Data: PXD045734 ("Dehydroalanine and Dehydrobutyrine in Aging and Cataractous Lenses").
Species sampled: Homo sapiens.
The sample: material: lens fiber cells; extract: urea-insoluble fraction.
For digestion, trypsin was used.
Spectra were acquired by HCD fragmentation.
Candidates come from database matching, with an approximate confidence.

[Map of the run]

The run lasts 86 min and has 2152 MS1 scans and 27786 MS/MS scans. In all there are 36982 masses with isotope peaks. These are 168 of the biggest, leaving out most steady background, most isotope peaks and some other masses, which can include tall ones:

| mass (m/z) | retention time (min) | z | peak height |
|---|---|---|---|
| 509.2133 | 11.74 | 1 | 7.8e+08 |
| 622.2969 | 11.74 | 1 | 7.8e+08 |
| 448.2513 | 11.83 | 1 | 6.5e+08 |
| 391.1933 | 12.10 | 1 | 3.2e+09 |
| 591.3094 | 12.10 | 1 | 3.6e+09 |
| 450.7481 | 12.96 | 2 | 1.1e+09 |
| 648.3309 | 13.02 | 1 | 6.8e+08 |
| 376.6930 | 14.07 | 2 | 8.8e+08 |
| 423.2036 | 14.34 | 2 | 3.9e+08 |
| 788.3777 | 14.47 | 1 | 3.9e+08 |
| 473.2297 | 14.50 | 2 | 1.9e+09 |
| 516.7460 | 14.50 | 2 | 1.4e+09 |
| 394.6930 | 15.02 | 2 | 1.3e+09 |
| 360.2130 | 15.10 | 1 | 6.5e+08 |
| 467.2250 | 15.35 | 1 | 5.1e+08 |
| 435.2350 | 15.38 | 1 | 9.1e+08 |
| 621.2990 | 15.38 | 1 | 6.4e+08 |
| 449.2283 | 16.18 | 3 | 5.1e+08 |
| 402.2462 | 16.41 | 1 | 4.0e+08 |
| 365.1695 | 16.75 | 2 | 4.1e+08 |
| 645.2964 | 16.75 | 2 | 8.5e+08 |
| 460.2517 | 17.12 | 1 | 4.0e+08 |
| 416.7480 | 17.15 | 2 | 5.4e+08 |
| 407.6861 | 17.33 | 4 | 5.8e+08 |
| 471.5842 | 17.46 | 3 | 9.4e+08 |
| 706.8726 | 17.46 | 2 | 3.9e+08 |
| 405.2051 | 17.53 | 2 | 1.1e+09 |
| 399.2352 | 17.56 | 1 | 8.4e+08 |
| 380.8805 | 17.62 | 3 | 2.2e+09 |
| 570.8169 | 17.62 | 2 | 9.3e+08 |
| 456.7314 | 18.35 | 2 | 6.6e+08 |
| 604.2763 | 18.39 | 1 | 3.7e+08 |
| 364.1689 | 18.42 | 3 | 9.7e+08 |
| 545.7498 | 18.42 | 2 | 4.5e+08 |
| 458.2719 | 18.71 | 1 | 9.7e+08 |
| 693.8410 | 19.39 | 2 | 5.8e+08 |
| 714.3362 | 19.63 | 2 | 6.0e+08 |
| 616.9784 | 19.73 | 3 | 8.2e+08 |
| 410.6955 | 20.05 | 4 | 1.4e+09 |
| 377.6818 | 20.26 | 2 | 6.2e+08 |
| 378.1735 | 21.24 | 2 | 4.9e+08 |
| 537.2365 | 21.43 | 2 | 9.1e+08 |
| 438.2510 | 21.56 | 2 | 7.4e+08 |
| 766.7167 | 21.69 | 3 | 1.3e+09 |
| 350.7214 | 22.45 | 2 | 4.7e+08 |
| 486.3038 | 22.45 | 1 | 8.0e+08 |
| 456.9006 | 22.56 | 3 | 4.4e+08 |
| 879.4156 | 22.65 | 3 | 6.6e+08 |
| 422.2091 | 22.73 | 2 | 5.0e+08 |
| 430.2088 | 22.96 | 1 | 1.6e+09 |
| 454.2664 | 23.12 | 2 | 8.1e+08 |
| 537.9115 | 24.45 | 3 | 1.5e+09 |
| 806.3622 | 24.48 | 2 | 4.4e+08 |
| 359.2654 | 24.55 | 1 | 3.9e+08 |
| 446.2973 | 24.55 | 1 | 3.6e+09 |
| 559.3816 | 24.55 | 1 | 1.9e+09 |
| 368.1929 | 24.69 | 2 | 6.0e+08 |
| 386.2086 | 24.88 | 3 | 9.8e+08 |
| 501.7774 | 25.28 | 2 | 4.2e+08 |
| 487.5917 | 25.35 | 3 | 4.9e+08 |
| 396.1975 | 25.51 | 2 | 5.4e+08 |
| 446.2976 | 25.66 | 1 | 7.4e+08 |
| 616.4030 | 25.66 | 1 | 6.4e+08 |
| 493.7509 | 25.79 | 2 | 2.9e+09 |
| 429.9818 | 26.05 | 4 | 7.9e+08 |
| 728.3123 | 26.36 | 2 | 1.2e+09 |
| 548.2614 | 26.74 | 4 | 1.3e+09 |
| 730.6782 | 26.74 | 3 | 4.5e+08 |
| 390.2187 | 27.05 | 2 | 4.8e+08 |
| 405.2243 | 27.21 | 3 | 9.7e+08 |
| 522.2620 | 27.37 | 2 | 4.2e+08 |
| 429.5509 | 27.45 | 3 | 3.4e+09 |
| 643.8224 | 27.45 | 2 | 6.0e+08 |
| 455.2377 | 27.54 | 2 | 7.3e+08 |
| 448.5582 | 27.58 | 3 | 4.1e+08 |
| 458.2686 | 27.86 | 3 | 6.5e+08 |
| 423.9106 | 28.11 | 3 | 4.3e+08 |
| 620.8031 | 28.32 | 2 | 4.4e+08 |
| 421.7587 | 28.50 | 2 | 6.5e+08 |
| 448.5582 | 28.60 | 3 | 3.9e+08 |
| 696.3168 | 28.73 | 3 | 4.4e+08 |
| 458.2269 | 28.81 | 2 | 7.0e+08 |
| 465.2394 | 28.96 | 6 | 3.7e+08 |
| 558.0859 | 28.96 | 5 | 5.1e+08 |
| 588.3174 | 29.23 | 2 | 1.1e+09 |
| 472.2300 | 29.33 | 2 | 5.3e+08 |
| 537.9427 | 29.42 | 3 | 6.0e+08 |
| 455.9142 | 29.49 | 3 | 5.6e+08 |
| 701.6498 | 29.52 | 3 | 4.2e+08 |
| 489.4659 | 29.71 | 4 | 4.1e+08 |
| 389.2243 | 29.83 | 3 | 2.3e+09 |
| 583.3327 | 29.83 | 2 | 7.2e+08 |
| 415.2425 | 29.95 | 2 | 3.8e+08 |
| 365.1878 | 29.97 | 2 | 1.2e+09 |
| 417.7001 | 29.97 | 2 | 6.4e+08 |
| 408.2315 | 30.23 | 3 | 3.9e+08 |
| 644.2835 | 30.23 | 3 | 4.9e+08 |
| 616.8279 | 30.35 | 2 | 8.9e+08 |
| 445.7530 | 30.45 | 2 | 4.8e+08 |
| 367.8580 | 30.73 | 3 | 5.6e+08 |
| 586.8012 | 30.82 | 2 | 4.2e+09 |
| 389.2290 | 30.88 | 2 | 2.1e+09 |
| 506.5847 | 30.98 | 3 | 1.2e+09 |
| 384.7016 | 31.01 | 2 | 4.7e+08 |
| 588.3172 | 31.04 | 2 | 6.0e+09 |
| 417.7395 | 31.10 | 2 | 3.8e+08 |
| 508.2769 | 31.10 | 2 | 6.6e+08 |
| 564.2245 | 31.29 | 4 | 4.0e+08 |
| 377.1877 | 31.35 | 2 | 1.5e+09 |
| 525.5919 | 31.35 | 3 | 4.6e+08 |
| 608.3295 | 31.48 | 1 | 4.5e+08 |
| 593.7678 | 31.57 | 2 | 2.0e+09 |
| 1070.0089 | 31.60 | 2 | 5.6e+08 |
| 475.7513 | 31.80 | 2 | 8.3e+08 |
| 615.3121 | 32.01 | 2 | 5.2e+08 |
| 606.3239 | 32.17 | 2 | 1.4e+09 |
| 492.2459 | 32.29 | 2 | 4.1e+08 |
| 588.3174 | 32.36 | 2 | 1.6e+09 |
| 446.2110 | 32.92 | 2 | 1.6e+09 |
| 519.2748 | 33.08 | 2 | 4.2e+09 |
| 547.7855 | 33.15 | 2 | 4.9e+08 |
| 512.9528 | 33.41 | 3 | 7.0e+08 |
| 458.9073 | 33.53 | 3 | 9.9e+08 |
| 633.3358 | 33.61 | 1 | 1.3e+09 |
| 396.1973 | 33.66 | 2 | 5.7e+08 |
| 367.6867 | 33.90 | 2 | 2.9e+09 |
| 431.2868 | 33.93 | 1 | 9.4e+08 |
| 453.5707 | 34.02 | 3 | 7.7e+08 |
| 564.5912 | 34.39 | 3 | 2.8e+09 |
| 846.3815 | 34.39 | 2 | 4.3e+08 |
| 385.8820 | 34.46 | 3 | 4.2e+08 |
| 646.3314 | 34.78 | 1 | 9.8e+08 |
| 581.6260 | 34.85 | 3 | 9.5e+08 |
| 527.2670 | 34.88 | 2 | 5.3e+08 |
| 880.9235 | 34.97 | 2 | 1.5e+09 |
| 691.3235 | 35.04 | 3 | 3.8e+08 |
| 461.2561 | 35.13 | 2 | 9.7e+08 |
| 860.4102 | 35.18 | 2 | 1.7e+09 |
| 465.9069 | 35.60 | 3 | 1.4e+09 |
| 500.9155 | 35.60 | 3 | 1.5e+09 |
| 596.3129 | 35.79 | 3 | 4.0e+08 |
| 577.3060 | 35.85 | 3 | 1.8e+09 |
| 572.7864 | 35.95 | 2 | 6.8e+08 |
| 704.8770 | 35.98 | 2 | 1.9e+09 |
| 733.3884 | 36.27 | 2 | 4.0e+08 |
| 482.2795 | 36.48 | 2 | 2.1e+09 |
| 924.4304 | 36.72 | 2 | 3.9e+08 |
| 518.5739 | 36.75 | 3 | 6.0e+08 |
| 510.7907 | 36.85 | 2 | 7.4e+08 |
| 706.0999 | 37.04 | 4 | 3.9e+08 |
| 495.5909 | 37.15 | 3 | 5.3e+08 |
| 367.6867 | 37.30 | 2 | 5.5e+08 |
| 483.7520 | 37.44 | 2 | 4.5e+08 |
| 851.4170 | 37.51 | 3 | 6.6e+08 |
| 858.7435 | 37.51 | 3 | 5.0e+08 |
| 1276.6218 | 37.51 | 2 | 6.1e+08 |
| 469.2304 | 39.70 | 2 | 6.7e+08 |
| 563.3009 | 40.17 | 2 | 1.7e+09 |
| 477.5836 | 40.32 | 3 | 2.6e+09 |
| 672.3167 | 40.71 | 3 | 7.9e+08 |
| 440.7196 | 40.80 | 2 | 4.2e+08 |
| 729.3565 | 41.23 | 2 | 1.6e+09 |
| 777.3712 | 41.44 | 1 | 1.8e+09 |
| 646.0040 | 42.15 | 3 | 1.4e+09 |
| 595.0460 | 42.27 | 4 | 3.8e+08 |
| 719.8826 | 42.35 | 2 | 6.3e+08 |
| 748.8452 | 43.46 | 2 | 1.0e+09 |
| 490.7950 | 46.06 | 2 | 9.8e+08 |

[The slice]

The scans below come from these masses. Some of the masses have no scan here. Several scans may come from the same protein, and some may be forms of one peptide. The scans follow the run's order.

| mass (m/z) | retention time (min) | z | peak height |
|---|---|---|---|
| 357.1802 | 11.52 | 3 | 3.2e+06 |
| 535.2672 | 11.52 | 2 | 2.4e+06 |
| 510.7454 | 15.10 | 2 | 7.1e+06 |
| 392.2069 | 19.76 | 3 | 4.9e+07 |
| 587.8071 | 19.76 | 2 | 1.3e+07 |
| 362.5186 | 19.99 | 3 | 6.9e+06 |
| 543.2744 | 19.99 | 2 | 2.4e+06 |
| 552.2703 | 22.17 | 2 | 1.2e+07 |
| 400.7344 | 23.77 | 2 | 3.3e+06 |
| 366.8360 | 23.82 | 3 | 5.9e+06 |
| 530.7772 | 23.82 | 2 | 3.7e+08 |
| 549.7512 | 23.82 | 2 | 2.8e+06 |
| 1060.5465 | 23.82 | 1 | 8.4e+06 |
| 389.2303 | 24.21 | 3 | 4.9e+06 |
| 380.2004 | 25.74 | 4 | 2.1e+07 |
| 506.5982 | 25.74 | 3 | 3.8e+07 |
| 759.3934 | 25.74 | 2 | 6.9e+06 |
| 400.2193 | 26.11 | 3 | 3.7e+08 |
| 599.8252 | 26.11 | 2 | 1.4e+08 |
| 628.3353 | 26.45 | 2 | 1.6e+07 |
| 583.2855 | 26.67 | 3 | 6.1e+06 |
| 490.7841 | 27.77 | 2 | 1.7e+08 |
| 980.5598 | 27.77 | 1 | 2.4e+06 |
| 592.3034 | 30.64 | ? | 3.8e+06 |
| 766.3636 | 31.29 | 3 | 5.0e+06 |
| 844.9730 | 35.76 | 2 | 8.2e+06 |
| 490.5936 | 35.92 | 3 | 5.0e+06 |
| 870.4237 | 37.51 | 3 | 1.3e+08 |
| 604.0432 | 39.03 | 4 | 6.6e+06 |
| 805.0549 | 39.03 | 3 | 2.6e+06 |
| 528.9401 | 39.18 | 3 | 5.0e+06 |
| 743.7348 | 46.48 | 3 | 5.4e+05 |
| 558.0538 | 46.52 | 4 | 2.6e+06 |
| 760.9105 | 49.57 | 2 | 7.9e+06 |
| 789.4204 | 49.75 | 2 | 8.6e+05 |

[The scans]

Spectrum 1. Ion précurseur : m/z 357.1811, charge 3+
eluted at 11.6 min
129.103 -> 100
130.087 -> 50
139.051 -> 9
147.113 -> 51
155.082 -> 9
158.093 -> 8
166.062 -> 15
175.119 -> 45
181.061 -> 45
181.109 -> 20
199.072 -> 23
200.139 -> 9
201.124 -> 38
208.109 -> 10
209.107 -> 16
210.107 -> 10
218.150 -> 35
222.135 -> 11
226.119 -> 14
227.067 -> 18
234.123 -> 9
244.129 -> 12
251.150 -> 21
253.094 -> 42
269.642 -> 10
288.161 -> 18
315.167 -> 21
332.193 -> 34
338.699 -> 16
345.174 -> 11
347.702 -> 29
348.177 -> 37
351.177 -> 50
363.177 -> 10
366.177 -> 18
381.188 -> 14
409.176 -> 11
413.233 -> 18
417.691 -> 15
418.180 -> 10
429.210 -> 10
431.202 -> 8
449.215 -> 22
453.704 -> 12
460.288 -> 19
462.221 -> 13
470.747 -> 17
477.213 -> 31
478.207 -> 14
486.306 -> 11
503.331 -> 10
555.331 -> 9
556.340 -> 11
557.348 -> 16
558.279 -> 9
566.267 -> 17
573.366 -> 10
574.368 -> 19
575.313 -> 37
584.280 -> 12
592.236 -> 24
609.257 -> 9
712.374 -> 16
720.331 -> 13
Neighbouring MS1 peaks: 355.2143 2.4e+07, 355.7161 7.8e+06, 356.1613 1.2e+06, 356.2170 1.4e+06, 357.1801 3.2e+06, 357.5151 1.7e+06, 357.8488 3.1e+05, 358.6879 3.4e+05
Fragment annotation: 129.103: y1-H2O, 147.113: y1, 351.177: p-H2O^3, 130.087: y1-NH3, 253.094: internal HD, 201.124: y2-NH3, 575.313: y5, 348.177: y6-NH3^2, 218.150: y2, 332.193: y3, 477.213: b4-H2O, 592.236: b5-H2O, 315.167: y3-NH3, 251.150: internal IH, 460.288: y4, 227.067: b2-H2O, 288.161: y5^2, 366.177: internal DIH, 413.233: y7^2, 470.747: y8^2, 712.374: y6, 417.691: b7-H2O^2, 381.188: internal HDK, 720.331: b6-H2O, 244.129: internal DK, 453.704: b8-NH3^2, 222.135: y4-NH3^2, 429.210: internal DKNA, 418.180: b7-NH3^2, 200.139: y2-H2O
ID: EDIHDKNAK
Probability: 0.99

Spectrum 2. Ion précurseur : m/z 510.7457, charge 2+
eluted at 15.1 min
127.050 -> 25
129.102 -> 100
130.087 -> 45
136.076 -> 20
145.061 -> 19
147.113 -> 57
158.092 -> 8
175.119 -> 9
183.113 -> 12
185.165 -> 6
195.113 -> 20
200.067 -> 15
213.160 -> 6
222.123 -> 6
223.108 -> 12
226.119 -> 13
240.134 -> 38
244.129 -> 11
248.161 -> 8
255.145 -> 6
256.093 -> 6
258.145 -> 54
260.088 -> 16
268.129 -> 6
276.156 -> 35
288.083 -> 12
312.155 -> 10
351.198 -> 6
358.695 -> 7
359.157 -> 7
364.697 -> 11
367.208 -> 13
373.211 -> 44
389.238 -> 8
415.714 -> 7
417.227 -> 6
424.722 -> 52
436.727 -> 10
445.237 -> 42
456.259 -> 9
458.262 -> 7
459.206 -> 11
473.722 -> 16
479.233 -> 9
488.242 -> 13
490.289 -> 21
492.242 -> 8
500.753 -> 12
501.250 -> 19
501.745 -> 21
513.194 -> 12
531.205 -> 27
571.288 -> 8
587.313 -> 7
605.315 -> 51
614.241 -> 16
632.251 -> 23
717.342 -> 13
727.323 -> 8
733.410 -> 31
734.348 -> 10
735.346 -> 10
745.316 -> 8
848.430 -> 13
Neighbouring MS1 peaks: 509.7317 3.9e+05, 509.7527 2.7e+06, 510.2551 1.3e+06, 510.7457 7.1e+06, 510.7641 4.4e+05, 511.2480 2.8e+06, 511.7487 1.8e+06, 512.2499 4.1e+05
Fragment annotation: 129.102: y1-H2O, 147.113: y1, 258.145: y2-H2O, 424.722: y7^2, 605.315: y5, 130.087: y1-NH3, 276.156: y2, 733.410: y6, 531.205: b4, 632.251: b5, 501.745: p-H2O^2, 490.289: y4, 145.061: a1, 260.088: a2, 614.241: b5-H2O, 367.208: y6^2, 848.430: y7, 288.083: b2, 513.194: b4-H2O, 244.129: internal DK, 459.206: internal DTIE, 389.238: y3, 727.323: b6-H2O, 359.157: internal DKD, 415.714: y7-H2O^2, 358.695: y6-NH3^2, 458.262: internal KDTI
ID: [Carbamidomethyl]-DDKDTIEK
Probability: 0.90

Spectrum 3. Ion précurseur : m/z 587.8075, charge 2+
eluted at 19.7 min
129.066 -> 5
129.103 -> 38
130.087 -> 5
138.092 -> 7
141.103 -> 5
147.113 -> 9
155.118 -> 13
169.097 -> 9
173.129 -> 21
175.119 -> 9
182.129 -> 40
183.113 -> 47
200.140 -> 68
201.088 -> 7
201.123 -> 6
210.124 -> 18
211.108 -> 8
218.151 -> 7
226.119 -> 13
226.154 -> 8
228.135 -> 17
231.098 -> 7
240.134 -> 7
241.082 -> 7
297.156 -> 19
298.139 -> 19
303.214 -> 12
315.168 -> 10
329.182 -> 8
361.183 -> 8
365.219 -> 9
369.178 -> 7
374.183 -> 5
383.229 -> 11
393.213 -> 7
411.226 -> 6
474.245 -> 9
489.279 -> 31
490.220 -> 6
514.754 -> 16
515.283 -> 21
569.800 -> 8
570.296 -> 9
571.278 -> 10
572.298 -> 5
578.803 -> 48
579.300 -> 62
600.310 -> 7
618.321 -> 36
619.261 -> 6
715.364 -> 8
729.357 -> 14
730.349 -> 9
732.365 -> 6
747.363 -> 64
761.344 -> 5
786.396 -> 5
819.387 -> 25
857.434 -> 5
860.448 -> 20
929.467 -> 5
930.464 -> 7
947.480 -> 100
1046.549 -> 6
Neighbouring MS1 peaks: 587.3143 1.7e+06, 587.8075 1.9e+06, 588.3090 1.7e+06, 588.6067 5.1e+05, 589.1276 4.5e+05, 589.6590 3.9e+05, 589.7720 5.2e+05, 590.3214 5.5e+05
Fragment annotation: 947.480: y8, 200.140: a2, 747.363: y6, 579.300: p-NH3^2, 578.803: p-H2O^2, 183.113: internal SI-H2O, 129.103: y1-H2O, 618.321: y5, 489.279: y4, 173.129: internal SI-CO, 860.448: y7, 298.139: b3-NH3, 297.156: b3-H2O, 210.124: b2-H2O, 228.135: b2, 514.754: b9^2, 729.357: y6-H2O, 303.214: y2, 315.168: b3, 474.245: y8^2, 147.113: y1, 211.108: b2-NH3, 600.310: y5-H2O, 1046.549: y9, 201.123: internal SI, 411.226: b4-NH3, 929.467: y8-H2O, 130.087: y1-NH3, 374.183: y6^2
ID: QVSIEEGERK
Probability: 0.99

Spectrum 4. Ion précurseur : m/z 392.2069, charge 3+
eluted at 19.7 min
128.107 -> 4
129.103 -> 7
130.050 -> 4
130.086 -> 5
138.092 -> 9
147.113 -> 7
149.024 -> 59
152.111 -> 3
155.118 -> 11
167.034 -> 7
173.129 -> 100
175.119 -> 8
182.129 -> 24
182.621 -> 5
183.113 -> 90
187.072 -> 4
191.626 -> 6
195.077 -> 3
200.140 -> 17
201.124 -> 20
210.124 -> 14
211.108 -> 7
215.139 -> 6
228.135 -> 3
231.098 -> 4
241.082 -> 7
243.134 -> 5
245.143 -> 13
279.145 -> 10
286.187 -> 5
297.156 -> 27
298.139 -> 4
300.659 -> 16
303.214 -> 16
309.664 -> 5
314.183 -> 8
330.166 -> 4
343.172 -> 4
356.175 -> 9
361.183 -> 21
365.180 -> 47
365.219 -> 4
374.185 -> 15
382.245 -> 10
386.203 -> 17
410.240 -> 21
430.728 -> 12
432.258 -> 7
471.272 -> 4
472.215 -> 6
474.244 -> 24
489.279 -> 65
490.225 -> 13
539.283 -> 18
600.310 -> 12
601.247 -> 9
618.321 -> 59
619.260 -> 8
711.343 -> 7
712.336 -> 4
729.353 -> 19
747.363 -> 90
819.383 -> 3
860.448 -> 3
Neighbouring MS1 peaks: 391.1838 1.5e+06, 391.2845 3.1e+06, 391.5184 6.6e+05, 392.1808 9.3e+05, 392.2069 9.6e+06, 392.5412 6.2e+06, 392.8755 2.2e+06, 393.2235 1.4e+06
Same neutral mass as scan 3, at another charge and at about the same time. Recurring here: scan 3's y1, y2, y4, y5, y6, y6^2, y7 and y8^2.
Fragment annotation: 173.129: internal SI-CO, 747.363: y6, 183.113: internal SI-H2O, 489.279: y4, 618.321: y5, 365.180: y6-H2O^2, 297.156: b3-H2O, 474.244: y8^2, 410.240: b4-H2O, 201.124: internal SI, 729.353: y6-H2O, 539.283: b5-H2O, 386.203: p-H2O^3, 200.140: a2, 303.214: y2, 300.659: y5-H2O^2, 374.185: y6^2, 210.124: b2-H2O, 245.143: y4^2, 600.310: y5-H2O, 430.728: y7^2, 211.108: b2-NH3, 129.103: y1-H2O, 432.258: y3, 147.113: y1, 215.139: internal IE-CO, 472.215: internal EGER, 286.187: y2-NH3, 243.134: internal IE, 130.086: y1-NH3, 309.664: y5^2, 187.072: internal EG, 343.172: internal GER, 330.166: internal SIE, 298.139: b3-NH3, 471.272: y4-H2O, 860.448: y7, 152.111: y2^2, 228.135: b2
ID: QVSIEEGERK
Probability: 0.99

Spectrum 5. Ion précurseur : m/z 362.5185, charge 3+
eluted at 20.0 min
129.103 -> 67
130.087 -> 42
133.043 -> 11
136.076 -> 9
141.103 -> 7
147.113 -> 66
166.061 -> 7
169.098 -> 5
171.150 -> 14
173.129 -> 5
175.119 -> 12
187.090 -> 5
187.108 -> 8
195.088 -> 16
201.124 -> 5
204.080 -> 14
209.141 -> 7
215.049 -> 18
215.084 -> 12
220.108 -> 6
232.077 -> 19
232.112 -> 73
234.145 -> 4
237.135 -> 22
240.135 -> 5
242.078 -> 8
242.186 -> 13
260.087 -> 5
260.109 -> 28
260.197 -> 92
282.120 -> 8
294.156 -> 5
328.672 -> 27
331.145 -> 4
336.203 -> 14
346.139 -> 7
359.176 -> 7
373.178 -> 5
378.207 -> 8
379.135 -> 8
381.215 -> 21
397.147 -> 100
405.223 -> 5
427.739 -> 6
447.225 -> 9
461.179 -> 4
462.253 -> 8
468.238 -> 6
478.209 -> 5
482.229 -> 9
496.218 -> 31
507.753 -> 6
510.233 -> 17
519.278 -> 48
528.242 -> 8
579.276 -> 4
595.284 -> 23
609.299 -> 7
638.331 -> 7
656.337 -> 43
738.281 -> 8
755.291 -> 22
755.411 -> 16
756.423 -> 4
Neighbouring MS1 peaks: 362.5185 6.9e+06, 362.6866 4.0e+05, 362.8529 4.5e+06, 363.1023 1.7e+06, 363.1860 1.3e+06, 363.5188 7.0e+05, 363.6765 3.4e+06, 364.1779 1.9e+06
Fragment annotation: 397.147: internal HGSD, 260.197: y2, 129.103: y1-H2O, 147.113: y1, 519.278: y5, 656.337: y6, 130.087: y1-NH3, 328.672: y6^2, 232.077: b2, 755.411: y7, 336.203: internal VVH, 204.080: a2, 242.186: y2-H2O, 133.043: immonium C(cam), 282.120: internal HGS, 462.253: y4, 378.207: y7^2, 242.078: internal GSD-H2O, 359.176: internal C[Carbamidomethyl]VV, 638.331: y6-H2O, 507.753: y9^2, 427.739: y8^2, 294.156: internal VHG, 260.087: internal GSD, 331.145: b3
ID: AC[Carbamidomethyl]VVHGSDLK
Probability: 0.99

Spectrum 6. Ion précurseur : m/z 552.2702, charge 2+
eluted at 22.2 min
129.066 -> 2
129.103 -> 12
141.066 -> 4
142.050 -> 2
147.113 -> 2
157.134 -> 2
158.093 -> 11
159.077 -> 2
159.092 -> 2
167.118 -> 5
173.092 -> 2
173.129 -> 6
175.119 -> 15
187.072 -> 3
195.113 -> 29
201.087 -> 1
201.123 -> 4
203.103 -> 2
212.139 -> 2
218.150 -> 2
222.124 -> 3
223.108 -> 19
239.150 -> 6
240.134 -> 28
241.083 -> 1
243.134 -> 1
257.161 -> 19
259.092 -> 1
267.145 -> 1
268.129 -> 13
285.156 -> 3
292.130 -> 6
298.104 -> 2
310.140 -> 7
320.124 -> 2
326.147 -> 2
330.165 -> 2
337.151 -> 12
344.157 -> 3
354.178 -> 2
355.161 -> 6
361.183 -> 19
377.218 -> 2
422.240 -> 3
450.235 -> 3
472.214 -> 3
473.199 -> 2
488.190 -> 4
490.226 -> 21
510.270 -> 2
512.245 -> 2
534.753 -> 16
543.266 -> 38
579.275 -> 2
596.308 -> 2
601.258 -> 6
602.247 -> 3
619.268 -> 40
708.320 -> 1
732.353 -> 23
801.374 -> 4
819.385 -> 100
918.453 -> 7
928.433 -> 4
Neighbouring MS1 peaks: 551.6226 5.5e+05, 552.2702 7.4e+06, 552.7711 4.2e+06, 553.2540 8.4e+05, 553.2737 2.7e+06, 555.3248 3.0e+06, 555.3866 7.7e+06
Fragment annotation: 819.385: y7, 619.268: y5, 543.266: p-H2O^2, 732.353: y6, 490.226: y4, 361.183: y3, 257.161: a2, 175.119: y1, 268.129: b2-NH3, 158.093: a1, 310.140: y5^2, 918.453: y8, 601.258: y5-H2O, 355.161: b3-NH3, 173.129: internal SI-CO, 801.374: y7-H2O, 201.123: internal SI, 344.157: y3-NH3, 187.072: internal EG, 285.156: b2, 472.214: y4-H2O, 602.247: y5-NH3, 473.199: y4-NH3, 354.178: b3-H2O, 596.308: b5-H2O, 159.077: internal EG-CO, 330.165: internal SIE, 243.134: internal IE, 259.092: internal EE, 267.145: b2-H2O, 241.083: internal EE-H2O
ID: [Carbamidomethyl]-QVSIEEGER
Probability: 0.85
Alternative assignments: none of these, 0.15

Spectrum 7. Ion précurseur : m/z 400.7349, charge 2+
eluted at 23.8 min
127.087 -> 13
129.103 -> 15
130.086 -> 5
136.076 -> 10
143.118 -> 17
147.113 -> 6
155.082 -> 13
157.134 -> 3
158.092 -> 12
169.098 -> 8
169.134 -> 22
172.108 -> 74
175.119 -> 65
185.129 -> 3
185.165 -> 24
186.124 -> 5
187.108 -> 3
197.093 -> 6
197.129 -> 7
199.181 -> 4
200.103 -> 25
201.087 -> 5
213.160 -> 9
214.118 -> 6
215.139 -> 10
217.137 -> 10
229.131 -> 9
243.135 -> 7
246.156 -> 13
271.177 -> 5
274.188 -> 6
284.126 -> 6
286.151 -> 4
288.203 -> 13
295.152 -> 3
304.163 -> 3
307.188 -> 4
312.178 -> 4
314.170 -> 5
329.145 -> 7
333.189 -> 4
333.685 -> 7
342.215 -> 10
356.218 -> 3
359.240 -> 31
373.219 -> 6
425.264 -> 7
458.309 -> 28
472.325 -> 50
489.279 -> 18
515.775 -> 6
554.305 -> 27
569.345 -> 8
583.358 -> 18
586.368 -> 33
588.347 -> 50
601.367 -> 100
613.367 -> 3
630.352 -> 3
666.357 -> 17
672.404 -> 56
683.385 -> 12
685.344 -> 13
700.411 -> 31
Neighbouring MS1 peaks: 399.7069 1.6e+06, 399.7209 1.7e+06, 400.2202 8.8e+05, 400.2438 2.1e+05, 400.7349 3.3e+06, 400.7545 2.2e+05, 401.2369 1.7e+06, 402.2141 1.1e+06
Fragment annotation: 601.367: y5, 172.108: a2, 175.119: y1, 672.404: y6, 472.325: y4, 359.240: y3, 200.103: b2, 583.358: y5-H2O, 246.156: y2, 158.092: y1-NH3, 215.139: internal EI-CO, 342.215: y3-NH3, 229.131: y2-NH3, 243.135: internal EI, 329.145: b3, 314.170: internal AEI, 201.087: internal AE, 356.218: internal EIL, 185.129: internal LA, 157.134: internal LA-CO
ID: [Carbamidomethyl]-AAEILAR
Probability: 0.80
Alternative assignments: AQEILAR, 0.05; none of these, 0.15
Another sequence also explains some of the peaks.

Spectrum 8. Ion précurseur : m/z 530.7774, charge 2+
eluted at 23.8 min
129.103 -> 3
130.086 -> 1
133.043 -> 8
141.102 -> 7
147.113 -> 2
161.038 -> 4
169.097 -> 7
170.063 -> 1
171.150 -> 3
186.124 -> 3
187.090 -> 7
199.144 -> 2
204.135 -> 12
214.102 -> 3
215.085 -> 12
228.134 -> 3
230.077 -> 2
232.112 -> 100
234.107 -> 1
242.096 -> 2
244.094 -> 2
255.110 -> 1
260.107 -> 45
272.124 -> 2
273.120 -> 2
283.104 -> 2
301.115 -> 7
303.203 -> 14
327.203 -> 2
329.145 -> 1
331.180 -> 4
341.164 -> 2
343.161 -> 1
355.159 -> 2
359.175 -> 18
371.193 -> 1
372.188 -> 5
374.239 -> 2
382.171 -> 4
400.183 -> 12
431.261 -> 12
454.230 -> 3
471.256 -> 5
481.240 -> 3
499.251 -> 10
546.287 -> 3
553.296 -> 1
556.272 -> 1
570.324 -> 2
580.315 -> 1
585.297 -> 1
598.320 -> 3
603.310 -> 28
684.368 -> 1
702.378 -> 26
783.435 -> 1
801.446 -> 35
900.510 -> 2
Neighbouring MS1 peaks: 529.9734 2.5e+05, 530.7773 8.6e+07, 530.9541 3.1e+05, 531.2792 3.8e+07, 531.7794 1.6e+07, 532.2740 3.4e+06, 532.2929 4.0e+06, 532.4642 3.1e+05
Fragment annotation: 232.112: a2, 260.107: b2, 801.446: y9, 603.310: y7, 702.378: y8, 359.175: b3, 303.203: y3, 204.135: y2, 431.261: y5, 133.043: a1, 301.115: internal GDGA, 331.180: a3, 171.150: internal VV-CO, 228.134: internal GAV, 546.287: y6, 129.103: y1-H2O, 186.124: y2-H2O, 147.113: y1, 374.239: y4, 272.124: internal VGD, 199.144: internal VV, 230.077: internal GDG, 244.094: internal DGA, 242.096: b2-H2O, 900.510: y10, 341.164: b3-H2O, 783.435: y9-H2O, 329.145: internal VGDG, 684.368: y8-H2O, 585.297: y7-H2O, 371.193: internal VVGD, 343.161: internal DGAV, 130.086: y1-NH3
ID: C[Carbamidomethyl]VVVGDGAVGK
Probability: 0.99

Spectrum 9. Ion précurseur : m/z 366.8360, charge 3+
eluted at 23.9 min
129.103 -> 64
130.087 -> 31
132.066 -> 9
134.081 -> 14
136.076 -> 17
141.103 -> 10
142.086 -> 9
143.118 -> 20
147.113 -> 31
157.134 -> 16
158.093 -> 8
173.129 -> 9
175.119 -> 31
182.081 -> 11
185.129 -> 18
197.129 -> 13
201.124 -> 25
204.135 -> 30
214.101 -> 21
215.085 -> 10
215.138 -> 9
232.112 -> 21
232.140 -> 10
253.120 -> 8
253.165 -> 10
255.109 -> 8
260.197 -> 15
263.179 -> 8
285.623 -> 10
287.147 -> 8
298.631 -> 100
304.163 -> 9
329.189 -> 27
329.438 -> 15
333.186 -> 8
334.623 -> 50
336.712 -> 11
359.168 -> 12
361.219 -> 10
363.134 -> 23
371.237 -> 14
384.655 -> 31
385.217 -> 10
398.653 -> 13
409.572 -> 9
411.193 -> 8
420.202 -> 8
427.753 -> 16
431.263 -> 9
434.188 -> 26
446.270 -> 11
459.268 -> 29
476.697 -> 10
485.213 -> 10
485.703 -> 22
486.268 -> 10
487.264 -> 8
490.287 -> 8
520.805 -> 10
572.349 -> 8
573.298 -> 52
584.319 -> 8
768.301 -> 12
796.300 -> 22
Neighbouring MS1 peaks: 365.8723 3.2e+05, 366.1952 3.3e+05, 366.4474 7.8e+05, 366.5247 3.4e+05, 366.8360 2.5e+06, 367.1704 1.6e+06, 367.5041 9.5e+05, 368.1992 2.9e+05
Against scan 8, the neutral mass is about 37.95 Da heavier. Shared peaks include that scan's y1, y2 and y5.
Fragment annotation: 129.103: y1-H2O, 147.113: y1, 130.087: y1-NH3, 204.135: y2, 796.300: b8, 232.112: a2, 768.301: a8, 431.263: y5, 411.193: y9-H2O^2, 420.202: y9^2
ID: C[Carbamidomethyl]VVVGDGAVGK and a calcium ion in place of two protons (+37.947 Da), position not fixed by the fragments
Probability: 0.90

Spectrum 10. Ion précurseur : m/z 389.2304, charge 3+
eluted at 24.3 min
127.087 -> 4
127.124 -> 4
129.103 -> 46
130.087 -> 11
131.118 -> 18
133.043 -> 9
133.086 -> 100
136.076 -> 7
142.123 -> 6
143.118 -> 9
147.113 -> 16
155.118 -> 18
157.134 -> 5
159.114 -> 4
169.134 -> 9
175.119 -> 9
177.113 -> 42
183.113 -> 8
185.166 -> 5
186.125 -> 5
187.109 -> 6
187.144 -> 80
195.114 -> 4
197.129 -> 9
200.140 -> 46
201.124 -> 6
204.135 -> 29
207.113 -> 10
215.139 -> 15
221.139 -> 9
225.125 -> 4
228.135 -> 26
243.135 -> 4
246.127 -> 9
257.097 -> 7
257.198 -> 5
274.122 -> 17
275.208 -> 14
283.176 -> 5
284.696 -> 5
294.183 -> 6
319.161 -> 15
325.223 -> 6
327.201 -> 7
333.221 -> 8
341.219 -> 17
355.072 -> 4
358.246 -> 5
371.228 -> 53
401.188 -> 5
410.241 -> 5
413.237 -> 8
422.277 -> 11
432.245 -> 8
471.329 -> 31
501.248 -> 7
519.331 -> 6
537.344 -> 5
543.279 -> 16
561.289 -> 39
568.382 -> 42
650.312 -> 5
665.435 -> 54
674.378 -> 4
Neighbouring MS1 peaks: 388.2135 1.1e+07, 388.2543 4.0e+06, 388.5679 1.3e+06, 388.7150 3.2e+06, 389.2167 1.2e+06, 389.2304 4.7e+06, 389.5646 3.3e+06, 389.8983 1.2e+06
Fragment annotation: 665.435: y6, 129.103: y1-H2O, 200.140: a2, 568.382: y5, 471.329: y4, 228.135: b2, 341.219: b3, 147.113: y1, 275.208: y2, 130.087: y1-NH3, 422.277: internal PPVK, 133.043: immonium C(cam), 333.221: y6^2, 413.237: y7^2, 501.248: b4, 325.223: internal PVK, 294.183: internal PPV, 519.331: internal PPPVK, 284.696: y5^2, 257.198: y2-H2O
ID: [Carbamidomethyl]-AVLC[Carbamidomethyl]PPPVKK
Probability: 0.70
Alternative assignments: none of these, 0.30

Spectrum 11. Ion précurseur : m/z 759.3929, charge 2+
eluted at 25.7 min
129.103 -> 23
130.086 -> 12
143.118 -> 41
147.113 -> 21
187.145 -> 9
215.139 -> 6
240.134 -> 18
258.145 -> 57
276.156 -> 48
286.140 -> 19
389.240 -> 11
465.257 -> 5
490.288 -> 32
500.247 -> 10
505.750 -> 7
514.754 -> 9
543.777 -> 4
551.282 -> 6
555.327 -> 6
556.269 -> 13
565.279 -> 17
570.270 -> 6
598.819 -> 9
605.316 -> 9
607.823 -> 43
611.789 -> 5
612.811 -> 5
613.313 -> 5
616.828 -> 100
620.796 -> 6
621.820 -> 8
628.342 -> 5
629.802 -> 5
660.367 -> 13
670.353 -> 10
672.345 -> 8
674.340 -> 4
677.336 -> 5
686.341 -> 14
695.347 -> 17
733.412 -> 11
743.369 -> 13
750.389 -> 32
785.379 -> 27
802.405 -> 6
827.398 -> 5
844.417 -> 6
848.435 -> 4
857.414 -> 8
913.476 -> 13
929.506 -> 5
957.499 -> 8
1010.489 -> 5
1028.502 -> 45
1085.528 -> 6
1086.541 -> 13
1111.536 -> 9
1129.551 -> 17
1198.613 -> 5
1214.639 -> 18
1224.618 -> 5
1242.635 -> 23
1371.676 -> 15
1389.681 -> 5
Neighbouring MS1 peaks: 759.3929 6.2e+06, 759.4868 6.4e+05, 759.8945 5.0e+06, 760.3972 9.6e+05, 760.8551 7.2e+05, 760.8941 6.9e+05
Compared with scan 2, the neutral mass is about 497.29 Da heavier. The peaks in common include scan 2's y1, y2, y3, y4, y5, y6 and y7. Shifted by that mass: scan 2's b2 to 785.379 (b6 here), b4 to 1028.502 (b8 here), b5 to 1129.551 (b9 here).
Fragment annotation: 616.828: y10^2, 258.145: a2, 276.156: y2, 1028.502: b8, 607.823: y10-H2O^2, 143.118: a1, 750.389: p-H2O^2, 490.288: y4, 785.379: b6, 1242.635: b10, 129.103: y1-H2O, 147.113: y1, 286.140: b2, 1214.639: y10-H2O, 1129.551: b9, 565.279: b9^2, 1371.676: b11, 686.341: b11^2, 556.269: b9-H2O^2, 913.476: b7, 130.086: y1-NH3, 389.240: y3, 733.412: y6, 670.353: b5, 500.247: internal DLRD, 187.145: internal TI-CO, 1111.536: b9-H2O, 514.754: b8^2, 605.316: y5, 621.820: b10^2, 505.750: b8-H2O^2, 215.139: internal TI, 555.327: b4, 551.282: y9-H2O^2, 613.313: b10-NH3^2, 1224.618: b10-H2O, 1010.489: b8-H2O, 677.336: b11-H2O^2, 612.811: b10-H2O^2, 674.340: y11^2, 848.435: y7
ID: [Carbamidomethyl]-LDLRDDKDTIEK
Probability: 0.90

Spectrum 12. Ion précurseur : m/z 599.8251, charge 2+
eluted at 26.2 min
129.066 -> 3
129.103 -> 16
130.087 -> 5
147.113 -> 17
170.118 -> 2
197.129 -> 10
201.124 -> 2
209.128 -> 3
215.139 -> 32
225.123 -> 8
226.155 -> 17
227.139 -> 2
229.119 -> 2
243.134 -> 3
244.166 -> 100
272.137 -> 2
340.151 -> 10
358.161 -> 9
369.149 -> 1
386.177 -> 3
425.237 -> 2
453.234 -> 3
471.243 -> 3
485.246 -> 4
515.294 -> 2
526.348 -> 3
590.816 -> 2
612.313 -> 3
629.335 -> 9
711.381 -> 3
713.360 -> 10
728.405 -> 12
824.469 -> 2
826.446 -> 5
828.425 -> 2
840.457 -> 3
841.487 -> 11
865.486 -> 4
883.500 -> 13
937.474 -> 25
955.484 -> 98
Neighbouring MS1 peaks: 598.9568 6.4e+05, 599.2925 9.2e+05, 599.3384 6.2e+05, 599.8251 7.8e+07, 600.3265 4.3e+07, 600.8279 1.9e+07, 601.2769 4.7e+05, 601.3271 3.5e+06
Fragment annotation: 244.166: y2, 955.484: b8, 215.139: a2, 937.474: b8-H2O, 226.155: y2-H2O, 147.113: y1, 129.103: y1-H2O, 728.405: y6, 841.487: y7, 340.151: b3-H2O, 629.335: y5, 358.161: b3, 225.123: b2-H2O, 130.087: y1-NH3, 485.246: internal VNRD, 471.243: b4, 711.381: y6-NH3, 386.177: internal NRD, 612.313: y5-NH3, 840.457: b7, 453.234: b4-H2O, 243.134: b2, 824.469: y7-NH3, 201.124: internal ID-CO, 227.139: y2-NH3, 515.294: y4, 590.816: p-H2O^2, 229.119: internal ID, 272.137: internal RD
ID: EIDLVNRDPK
Probability: 0.99

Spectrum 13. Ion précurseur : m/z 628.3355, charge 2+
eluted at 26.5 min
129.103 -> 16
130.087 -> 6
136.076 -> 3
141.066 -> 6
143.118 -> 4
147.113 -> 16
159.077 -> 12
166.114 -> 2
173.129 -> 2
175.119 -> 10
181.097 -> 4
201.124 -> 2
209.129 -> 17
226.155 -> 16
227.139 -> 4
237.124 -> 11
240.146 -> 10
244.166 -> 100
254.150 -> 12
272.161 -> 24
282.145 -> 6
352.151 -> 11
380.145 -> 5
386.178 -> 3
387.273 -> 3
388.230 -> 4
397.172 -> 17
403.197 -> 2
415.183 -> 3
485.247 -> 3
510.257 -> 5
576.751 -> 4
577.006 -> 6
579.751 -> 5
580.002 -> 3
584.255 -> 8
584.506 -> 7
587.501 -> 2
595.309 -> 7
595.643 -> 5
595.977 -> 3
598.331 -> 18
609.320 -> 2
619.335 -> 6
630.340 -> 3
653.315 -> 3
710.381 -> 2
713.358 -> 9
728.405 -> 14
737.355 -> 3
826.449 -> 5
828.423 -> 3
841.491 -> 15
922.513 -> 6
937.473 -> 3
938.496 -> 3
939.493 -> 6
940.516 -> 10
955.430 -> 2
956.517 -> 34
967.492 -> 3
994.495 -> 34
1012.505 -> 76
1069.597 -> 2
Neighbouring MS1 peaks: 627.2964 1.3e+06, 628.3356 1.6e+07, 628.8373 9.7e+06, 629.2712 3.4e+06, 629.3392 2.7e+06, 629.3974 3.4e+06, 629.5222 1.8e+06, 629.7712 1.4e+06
Fragment annotation: 244.166: y2, 1012.505: b8, 956.517: y8, 994.495: b8-H2O, 272.161: a2, 397.172: b3-H2O, 226.155: y2-H2O, 147.113: y1, 129.103: y1-H2O, 841.491: y7, 728.405: y6, 159.077: a1, 282.145: b2-H2O, 130.087: y1-NH3, 939.493: y8-NH3, 619.335: p-H2O^2, 510.257: b4-H2O, 227.139: y2-NH3, 386.178: internal NRD, 415.183: b3, 485.247: internal VNRD, 609.320: b5-H2O, 1069.597: y9
ID: E[Carbamidomethyl]IDLVNRDPK
Probability: 0.45
Alternative assignments: [Carbamidomethyl]-EIDLVNRDPK, 0.40; none of these, 0.15
Positional isomers that this scan does not fully resolve.

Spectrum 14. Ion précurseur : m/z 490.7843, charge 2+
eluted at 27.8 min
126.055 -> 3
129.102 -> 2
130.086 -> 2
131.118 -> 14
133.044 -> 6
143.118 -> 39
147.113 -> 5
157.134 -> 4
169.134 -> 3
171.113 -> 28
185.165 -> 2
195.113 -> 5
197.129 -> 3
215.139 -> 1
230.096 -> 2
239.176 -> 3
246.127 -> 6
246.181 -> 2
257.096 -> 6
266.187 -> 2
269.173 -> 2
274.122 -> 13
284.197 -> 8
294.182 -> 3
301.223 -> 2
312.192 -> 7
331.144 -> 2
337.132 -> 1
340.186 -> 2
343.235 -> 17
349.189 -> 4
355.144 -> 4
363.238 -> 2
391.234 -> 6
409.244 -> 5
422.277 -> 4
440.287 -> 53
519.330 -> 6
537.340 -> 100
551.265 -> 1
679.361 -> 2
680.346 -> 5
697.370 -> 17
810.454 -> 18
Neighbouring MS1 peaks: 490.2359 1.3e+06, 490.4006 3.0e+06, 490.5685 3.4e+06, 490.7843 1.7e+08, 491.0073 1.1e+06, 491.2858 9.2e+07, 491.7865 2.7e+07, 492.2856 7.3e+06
Fragment annotation: 537.340: y5, 440.287: y4, 143.118: a2, 171.113: b2, 810.454: y7, 697.370: y6, 343.235: y3, 274.122: internal LC[Carbamidomethyl], 284.197: b3, 246.127: internal LC[Carbamidomethyl]-CO, 133.044: immonium C(cam), 391.234: internal PPPV, 147.113: y1, 680.346: y6-NH3, 195.113: internal PP, 422.277: y4-H2O, 349.189: y6^2, 355.144: internal C[Carbamidomethyl]PP, 294.182: internal PPV, 197.129: internal PV, 169.134: internal PV-CO, 129.102: y1-H2O, 269.173: y5^2, 246.181: y2, 130.086: y1-NH3, 266.187: b3-H2O
ID: AVLC[Carbamidomethyl]PPPVK
Probability: 0.99

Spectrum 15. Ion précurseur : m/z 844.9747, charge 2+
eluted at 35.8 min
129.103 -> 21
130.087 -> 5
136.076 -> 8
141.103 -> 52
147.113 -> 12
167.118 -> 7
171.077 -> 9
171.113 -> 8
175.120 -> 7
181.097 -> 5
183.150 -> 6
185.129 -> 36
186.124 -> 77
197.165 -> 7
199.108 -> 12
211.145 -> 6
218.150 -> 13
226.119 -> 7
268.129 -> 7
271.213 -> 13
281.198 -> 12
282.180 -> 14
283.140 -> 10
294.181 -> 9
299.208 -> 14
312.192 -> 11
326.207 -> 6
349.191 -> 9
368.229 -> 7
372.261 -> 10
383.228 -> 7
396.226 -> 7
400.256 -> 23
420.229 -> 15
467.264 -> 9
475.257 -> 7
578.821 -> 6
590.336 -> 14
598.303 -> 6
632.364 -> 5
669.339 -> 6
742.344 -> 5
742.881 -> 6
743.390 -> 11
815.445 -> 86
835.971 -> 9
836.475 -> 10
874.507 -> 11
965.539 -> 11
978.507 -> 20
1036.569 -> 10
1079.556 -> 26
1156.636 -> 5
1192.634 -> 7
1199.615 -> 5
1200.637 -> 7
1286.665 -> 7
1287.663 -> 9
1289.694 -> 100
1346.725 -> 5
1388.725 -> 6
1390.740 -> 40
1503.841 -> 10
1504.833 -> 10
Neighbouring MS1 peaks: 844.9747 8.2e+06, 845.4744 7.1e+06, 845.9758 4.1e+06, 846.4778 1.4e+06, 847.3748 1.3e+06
Fragment annotation: 1289.694: y12, 815.445: y8, 186.124: b1, 1390.740: y13, 185.129: internal LA, 1079.556: y10, 400.256: b3, 129.103: y1-H2O, 978.507: y9, 420.229: y4, 282.180: b2-NH3, 299.208: b2, 590.336: y6, 218.150: y2, 271.213: a2, 199.108: internal TP, 147.113: y1, 281.198: b2-H2O, 874.507: b7, 312.192: internal LTP, 836.475: p-H2O^2 M+1, 372.261: a3, 283.140: internal PQG, 467.264: internal PQGLA, 349.191: y3, 835.971: p-H2O^2, 294.181: internal LTP-H2O, 171.113: internal GL, 136.076: immonium Y, 226.119: internal PQ, 396.226: internal PQGL, 383.228: b3-NH3, 475.257: internal PITY, 1192.634: y11, 598.303: internal PQGLAM, 183.150: internal PI-CO, 578.821: b10^2, 211.145: internal PI, 1156.636: b10, 130.087: y1-NH3, 181.097: internal TP-H2O
ID: [Carbamidomethyl]-KLTPITYPQGLAMAK
Probability: 0.80
Alternative assignments: K[Carbamidomethyl]LTPITYPQGLAMAK, 0.10
Positional isomers that this scan does not fully resolve.

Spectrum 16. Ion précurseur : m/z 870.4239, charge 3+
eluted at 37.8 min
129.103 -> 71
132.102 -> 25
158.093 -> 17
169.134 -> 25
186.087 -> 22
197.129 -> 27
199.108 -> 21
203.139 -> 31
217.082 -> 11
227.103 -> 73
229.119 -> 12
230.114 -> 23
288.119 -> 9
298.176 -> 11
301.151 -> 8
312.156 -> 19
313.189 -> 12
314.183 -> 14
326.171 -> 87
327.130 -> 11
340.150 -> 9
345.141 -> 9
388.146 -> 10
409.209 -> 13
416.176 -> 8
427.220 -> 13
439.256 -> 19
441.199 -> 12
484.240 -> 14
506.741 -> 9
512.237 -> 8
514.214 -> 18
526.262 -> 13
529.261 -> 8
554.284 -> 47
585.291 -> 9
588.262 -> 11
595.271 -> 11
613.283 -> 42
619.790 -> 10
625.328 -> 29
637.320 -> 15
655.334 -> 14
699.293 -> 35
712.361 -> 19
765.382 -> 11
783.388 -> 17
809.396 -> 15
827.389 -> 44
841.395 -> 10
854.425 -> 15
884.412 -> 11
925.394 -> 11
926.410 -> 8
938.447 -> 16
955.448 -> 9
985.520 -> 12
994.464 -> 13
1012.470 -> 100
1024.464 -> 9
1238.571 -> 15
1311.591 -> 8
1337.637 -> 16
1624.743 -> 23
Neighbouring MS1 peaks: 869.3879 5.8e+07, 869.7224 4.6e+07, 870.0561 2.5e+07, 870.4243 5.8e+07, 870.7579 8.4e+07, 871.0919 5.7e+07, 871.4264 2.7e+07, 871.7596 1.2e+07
Fragment annotation: no ion series assigned
ID: no confident match

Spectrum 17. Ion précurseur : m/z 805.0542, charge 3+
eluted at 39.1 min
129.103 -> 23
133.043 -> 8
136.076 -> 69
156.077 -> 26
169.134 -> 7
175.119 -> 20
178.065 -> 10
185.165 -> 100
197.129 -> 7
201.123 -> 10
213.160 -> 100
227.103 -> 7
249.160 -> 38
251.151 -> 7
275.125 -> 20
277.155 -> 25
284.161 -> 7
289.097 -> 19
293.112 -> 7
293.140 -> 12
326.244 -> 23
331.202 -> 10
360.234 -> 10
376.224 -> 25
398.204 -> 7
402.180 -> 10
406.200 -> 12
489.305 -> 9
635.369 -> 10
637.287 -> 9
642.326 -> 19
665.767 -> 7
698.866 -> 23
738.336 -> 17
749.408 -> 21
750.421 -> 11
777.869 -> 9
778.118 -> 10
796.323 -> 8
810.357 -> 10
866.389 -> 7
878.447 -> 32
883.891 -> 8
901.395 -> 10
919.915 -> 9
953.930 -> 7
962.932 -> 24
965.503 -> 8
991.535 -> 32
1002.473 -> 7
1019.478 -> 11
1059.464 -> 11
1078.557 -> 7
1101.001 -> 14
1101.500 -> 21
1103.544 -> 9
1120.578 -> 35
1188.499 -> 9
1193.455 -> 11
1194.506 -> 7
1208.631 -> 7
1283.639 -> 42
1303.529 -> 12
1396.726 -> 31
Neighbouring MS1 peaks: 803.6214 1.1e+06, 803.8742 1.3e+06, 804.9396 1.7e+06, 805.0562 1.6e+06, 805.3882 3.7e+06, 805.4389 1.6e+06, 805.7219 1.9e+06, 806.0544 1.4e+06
Fragment annotation: 185.165: a2, 213.160: b2, 136.076: immonium Y, 249.160: internal LY-CO, 156.077: y1, 277.155: internal LY, 376.224: b3, 962.932: y17^2, 1101.500: y19^2 M+1, 275.125: y2-H2O, 738.336: y6, 1101.001: y19^2, 293.140: y2, 1303.529: y11, 1019.478: y18^2, 1059.464: y9, 901.395: y7, 810.357: y14^2, 201.123: internal LS, 637.287: y5, 489.305: b4, 1188.499: y10, 883.891: y15^2, 133.043: immonium C(cam), 953.930: y17-H2O^2, 251.151: internal LH, 1208.631: b11-NH3
ID: VLYLSAFTSKDEGTYTC[Carbamidomethyl]ALHH
Probability: 0.99

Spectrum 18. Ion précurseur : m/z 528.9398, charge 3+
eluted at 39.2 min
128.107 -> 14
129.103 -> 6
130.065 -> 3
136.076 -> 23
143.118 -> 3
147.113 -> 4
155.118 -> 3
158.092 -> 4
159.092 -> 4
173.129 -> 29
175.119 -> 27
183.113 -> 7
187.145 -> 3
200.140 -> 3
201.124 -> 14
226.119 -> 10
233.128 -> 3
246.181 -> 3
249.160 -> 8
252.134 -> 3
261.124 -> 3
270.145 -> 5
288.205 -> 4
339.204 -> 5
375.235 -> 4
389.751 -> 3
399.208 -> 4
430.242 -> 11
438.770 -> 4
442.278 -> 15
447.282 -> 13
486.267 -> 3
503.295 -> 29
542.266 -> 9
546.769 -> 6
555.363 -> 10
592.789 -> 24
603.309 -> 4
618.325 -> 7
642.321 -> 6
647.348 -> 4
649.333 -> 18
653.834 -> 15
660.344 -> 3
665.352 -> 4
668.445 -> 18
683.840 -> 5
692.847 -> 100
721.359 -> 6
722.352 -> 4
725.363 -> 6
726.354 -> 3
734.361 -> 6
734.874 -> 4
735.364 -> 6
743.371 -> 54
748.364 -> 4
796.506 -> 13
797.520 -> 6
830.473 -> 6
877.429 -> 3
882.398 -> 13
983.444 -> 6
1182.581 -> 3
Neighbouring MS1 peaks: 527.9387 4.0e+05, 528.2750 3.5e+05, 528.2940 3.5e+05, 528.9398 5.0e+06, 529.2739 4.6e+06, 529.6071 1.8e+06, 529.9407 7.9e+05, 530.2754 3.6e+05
Fragment annotation: no ion series assigned
ID: unidentified

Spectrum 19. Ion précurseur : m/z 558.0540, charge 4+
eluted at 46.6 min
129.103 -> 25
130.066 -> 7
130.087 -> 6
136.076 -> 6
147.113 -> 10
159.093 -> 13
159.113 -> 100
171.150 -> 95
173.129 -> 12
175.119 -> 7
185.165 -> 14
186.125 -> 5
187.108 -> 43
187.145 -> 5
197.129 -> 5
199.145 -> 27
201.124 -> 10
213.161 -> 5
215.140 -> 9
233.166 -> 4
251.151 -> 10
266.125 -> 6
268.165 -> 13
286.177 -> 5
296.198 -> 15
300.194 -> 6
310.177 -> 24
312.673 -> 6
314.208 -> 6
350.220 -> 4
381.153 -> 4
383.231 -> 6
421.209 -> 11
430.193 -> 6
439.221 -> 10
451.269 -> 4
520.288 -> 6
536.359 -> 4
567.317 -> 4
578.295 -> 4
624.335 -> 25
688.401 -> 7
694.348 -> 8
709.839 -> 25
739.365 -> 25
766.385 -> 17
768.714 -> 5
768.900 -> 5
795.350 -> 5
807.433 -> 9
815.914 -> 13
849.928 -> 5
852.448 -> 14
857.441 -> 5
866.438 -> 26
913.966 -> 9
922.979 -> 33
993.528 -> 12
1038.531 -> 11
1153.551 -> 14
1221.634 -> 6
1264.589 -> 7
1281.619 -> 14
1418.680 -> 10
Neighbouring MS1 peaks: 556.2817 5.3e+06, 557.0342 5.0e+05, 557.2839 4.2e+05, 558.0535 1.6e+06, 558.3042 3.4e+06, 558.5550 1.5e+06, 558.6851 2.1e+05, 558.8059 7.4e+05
Fragment annotation: 159.113: internal VS-CO, 171.150: a2, 187.108: internal VS, 922.979: y15^2, 199.145: b2, 866.438: y14^2, 624.335: y5, 739.365: y6, 709.839: y11^2, 129.103: y1-H2O, 310.177: y2, 766.385: y12^2, 296.198: internal VLT-H2O, 185.165: internal VL-CO, 1153.551: y9, 852.448: y7, 1281.619: y10, 815.914: y13^2, 268.165: b3-H2O, 159.093: immonium W, 173.129: internal TV-CO, 421.209: y3-H2O, 1038.531: y8, 439.221: y3, 201.124: internal TV, 251.151: internal LH, 147.113: y1, 1418.680: y11, 913.966: y15-H2O^2, 215.140: internal LT, 1264.589: y10-NH3, 266.125: internal HQ, 430.193: internal N[Deamidated]GKE, 314.208: internal VLT, 136.076: immonium Y, 312.673: y5^2, 300.194: internal SVL, 130.087: y1-NH3, 213.161: internal VL, 197.129: internal LT-H2O, 857.441: y14-H2O^2, 187.145: internal LT-CO, 186.125: internal GK, 286.177: b3, 567.317: y4, 381.153: internal HQD, 350.220: internal VLH, 451.269: internal TVLH
ID: VVSVLTVLHQDWLN[Deamidated]GKEYK
Probability: 0.99

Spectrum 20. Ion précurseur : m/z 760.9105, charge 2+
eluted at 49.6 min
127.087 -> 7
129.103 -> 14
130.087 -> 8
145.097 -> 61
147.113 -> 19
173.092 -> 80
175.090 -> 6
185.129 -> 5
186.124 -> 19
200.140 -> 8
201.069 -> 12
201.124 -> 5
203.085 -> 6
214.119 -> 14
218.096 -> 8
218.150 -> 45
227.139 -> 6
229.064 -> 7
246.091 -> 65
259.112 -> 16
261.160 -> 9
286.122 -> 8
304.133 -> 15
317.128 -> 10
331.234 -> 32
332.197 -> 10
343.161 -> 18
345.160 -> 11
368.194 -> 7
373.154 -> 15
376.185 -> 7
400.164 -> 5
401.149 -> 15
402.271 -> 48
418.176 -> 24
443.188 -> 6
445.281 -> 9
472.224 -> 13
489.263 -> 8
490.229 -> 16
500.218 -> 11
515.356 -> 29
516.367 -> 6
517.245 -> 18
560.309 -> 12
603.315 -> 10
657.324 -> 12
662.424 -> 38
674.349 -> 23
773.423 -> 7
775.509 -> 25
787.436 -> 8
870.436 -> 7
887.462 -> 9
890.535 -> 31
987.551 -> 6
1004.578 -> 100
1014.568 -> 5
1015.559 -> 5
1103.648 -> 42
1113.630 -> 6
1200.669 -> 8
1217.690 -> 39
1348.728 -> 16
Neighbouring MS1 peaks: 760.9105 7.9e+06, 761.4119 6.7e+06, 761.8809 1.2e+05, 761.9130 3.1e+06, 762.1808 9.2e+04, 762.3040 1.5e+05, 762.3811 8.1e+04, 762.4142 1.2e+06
Fragment annotation: 1004.578: y9, 173.092: b2, 246.091: internal MN, 145.097: a2, 402.271: y4, 218.150: y2, 1103.648: y10, 1217.690: y11, 662.424: y6, 331.234: y3, 890.535: y8, 515.356: y5, 775.509: y7, 418.176: b4, 186.124: internal NV-CO, 147.113: y1, 343.161: internal NDL, 517.245: b5, 1348.728: y12, 490.229: internal NDLF, 304.133: b3, 401.149: b4-NH3, 129.103: y1-H2O, 214.119: internal NV, 500.218: b5-NH3, 345.160: internal MNV, 332.197: internal FLA, 317.128: internal AMN, 261.160: internal LF, 445.281: internal LFLA, 1200.669: y11-NH3, 286.122: b3-H2O, 200.140: y2-H2O, 218.096: internal MN-CO, 130.087: y1-NH3, 376.185: internal DLF, 987.551: y9-NH3, 175.090: internal AM-CO, 443.188: internal NVND, 203.085: internal AM, 201.124: y2-NH3, 400.164: b4-H2O, 185.129: internal LA
ID: TAMNVNDLFLAIAK
Probability: 0.99

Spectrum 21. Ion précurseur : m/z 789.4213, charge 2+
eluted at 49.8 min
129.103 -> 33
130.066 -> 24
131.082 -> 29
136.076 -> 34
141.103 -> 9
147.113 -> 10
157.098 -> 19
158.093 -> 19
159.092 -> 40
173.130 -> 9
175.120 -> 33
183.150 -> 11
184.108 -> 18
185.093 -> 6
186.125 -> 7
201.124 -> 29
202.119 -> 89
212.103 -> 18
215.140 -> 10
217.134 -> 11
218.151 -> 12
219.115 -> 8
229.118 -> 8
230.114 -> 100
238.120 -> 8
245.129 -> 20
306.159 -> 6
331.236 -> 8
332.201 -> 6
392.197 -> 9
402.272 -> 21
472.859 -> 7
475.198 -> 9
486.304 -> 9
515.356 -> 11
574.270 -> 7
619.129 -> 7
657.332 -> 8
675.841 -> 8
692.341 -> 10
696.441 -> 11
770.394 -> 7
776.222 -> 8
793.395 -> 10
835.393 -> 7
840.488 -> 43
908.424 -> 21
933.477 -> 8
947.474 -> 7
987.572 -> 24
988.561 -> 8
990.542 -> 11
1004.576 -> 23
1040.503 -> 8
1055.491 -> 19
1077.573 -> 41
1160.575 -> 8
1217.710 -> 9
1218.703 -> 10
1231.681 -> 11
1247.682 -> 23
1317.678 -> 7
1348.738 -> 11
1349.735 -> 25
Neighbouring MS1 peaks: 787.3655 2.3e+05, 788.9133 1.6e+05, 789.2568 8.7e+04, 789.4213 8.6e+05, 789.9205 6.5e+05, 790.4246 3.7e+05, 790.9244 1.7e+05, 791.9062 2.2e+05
Relative to scan 20, this peptide measures about 57.02 Da heavier. Shared peaks include that scan's y1, y2, y3, y4, y5, y9, y11 and y12. Shifted by that mass: that scan's b2 to 230.114, b4 to 475.198, b5 to 574.270.
Fragment annotation: 230.114: b2, 202.119: a2, 129.103: y1-H2O, 131.082: a1, 201.124: y2-NH3, 1004.576: y9, 402.272: y4, 212.103: b2-H2O, 218.151: y2, 1348.738: y12, 515.356: y5, 147.113: y1, 1218.703: y11 M+1, 475.198: b4, 1217.710: y11, 331.236: y3, 574.270: b5
ID: [Carbamidomethyl]-TAMNVNDLFLAIAK
Probability: 0.70
Alternative assignments: none of these, 0.30

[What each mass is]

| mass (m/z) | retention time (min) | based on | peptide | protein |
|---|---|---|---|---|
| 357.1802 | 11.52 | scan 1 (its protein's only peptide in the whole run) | EDIHDKNAK | EMP2 (rests on one peptide) |
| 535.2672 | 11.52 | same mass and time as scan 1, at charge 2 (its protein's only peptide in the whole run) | EDIHDKNAK | EMP2 (rests on one peptide) |
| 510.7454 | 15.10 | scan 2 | [Carbamidomethyl]-DDKDTIEK | RAC1 (or a close relative) |
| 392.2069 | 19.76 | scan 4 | QVSIEEGERK | RAB6A (or a close relative) |
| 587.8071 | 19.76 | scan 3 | QVSIEEGERK | RAB6A (or a close relative) |
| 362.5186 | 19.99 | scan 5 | AC[Carbamidomethyl]VVHGSDLK | ATP1A1 (or a close relative) |
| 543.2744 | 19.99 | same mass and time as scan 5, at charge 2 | AC[Carbamidomethyl]VVHGSDLK | ATP1A1 (or a close relative) |
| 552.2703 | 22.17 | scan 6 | [Carbamidomethyl]-QVSIEEGER | RAB6A (or a close relative) |
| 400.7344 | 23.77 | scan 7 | [Carbamidomethyl]-AAEILAR (uncertain) | ATP1A1 (or a close relative), if the peptide is right |
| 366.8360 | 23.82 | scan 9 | C[Carbamidomethyl]VVVGDGAVGK + a calcium ion in place of two protons (+37.947 Da) (site open) | RAC1 (or a close relative) |
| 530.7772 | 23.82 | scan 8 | C[Carbamidomethyl]VVVGDGAVGK | RAC1 (or a close relative) |
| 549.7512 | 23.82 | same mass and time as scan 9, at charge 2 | C[Carbamidomethyl]VVVGDGAVGK plus a calcium ion in place of two protons (+37.947 Da), site not determined | RAC1 (or a close relative) |
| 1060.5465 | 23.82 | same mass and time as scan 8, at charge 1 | C[Carbamidomethyl]VVVGDGAVGK | RAC1 (or a close relative) |
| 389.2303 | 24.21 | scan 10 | [Carbamidomethyl]-AVLC[Carbamidomethyl]PPPVKK (uncertain) | RAC1 (or a close relative), if the peptide is right |
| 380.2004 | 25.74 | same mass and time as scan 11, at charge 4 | [Carbamidomethyl]-LDLRDDKDTIEK | RAC1 (or a close relative) |
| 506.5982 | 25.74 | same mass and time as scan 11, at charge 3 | [Carbamidomethyl]-LDLRDDKDTIEK | RAC1 (or a close relative) |
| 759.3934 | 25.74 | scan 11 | [Carbamidomethyl]-LDLRDDKDTIEK | RAC1 (or a close relative) |
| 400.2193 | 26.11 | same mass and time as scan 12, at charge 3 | EIDLVNRDPK | CAV1 (or a close relative) |
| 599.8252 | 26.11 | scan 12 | EIDLVNRDPK | CAV1 (or a close relative) |
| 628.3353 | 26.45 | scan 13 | E[Carbamidomethyl]IDLVNRDPK (site uncertain) | CAV1 (or a close relative) |
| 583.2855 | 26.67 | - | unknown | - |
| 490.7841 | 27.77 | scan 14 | AVLC[Carbamidomethyl]PPPVK | RAC1 (or a close relative) |
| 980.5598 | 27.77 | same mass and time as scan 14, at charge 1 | AVLC[Carbamidomethyl]PPPVK | RAC1 (or a close relative) |
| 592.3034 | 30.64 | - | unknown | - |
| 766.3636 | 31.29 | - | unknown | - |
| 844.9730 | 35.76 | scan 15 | [Carbamidomethyl]-KLTPITYPQGLAMAK (site uncertain) | RAC1 |
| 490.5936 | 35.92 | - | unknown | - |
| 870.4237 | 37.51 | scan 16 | unknown | - |
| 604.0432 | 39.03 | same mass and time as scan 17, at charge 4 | VLYLSAFTSKDEGTYTC[Carbamidomethyl]ALHH | THY1 |
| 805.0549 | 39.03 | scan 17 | VLYLSAFTSKDEGTYTC[Carbamidomethyl]ALHH | THY1 |
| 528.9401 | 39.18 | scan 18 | unknown | - |
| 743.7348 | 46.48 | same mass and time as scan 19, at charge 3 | VVSVLTVLHQDWLN[Deamidated]GKEYK | Immunoglobulin gamma-1 heavy chain (P0DOX5) (or a close relative) |
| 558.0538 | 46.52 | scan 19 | VVSVLTVLHQDWLN[Deamidated]GKEYK | Immunoglobulin gamma-1 heavy chain (P0DOX5) (or a close relative) |
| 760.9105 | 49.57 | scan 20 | TAMNVNDLFLAIAK | RAB5B |
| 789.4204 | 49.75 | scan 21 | [Carbamidomethyl]-TAMNVNDLFLAIAK (uncertain) | RAB5B, if the peptide is right |

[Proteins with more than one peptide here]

- Scans 2, 8, 9, 11, 14 and 15: 5 peptides of Ras-related C3 botulinum toxin substrate 1 (RAC1, P63000). These scans cover residues 6-16, 117-128, 133-147 and 175-183 of its 192 residues. 4 of the peptides could also come from a close relative. Scan 10 may belong here too.
- Scans 3, 4 and 6: 2 peptides of Ras-related protein Rab-6A (RAB6A, P20340). These scans cover residues 135-144 of its 208 residues. Each could also come from a close relative.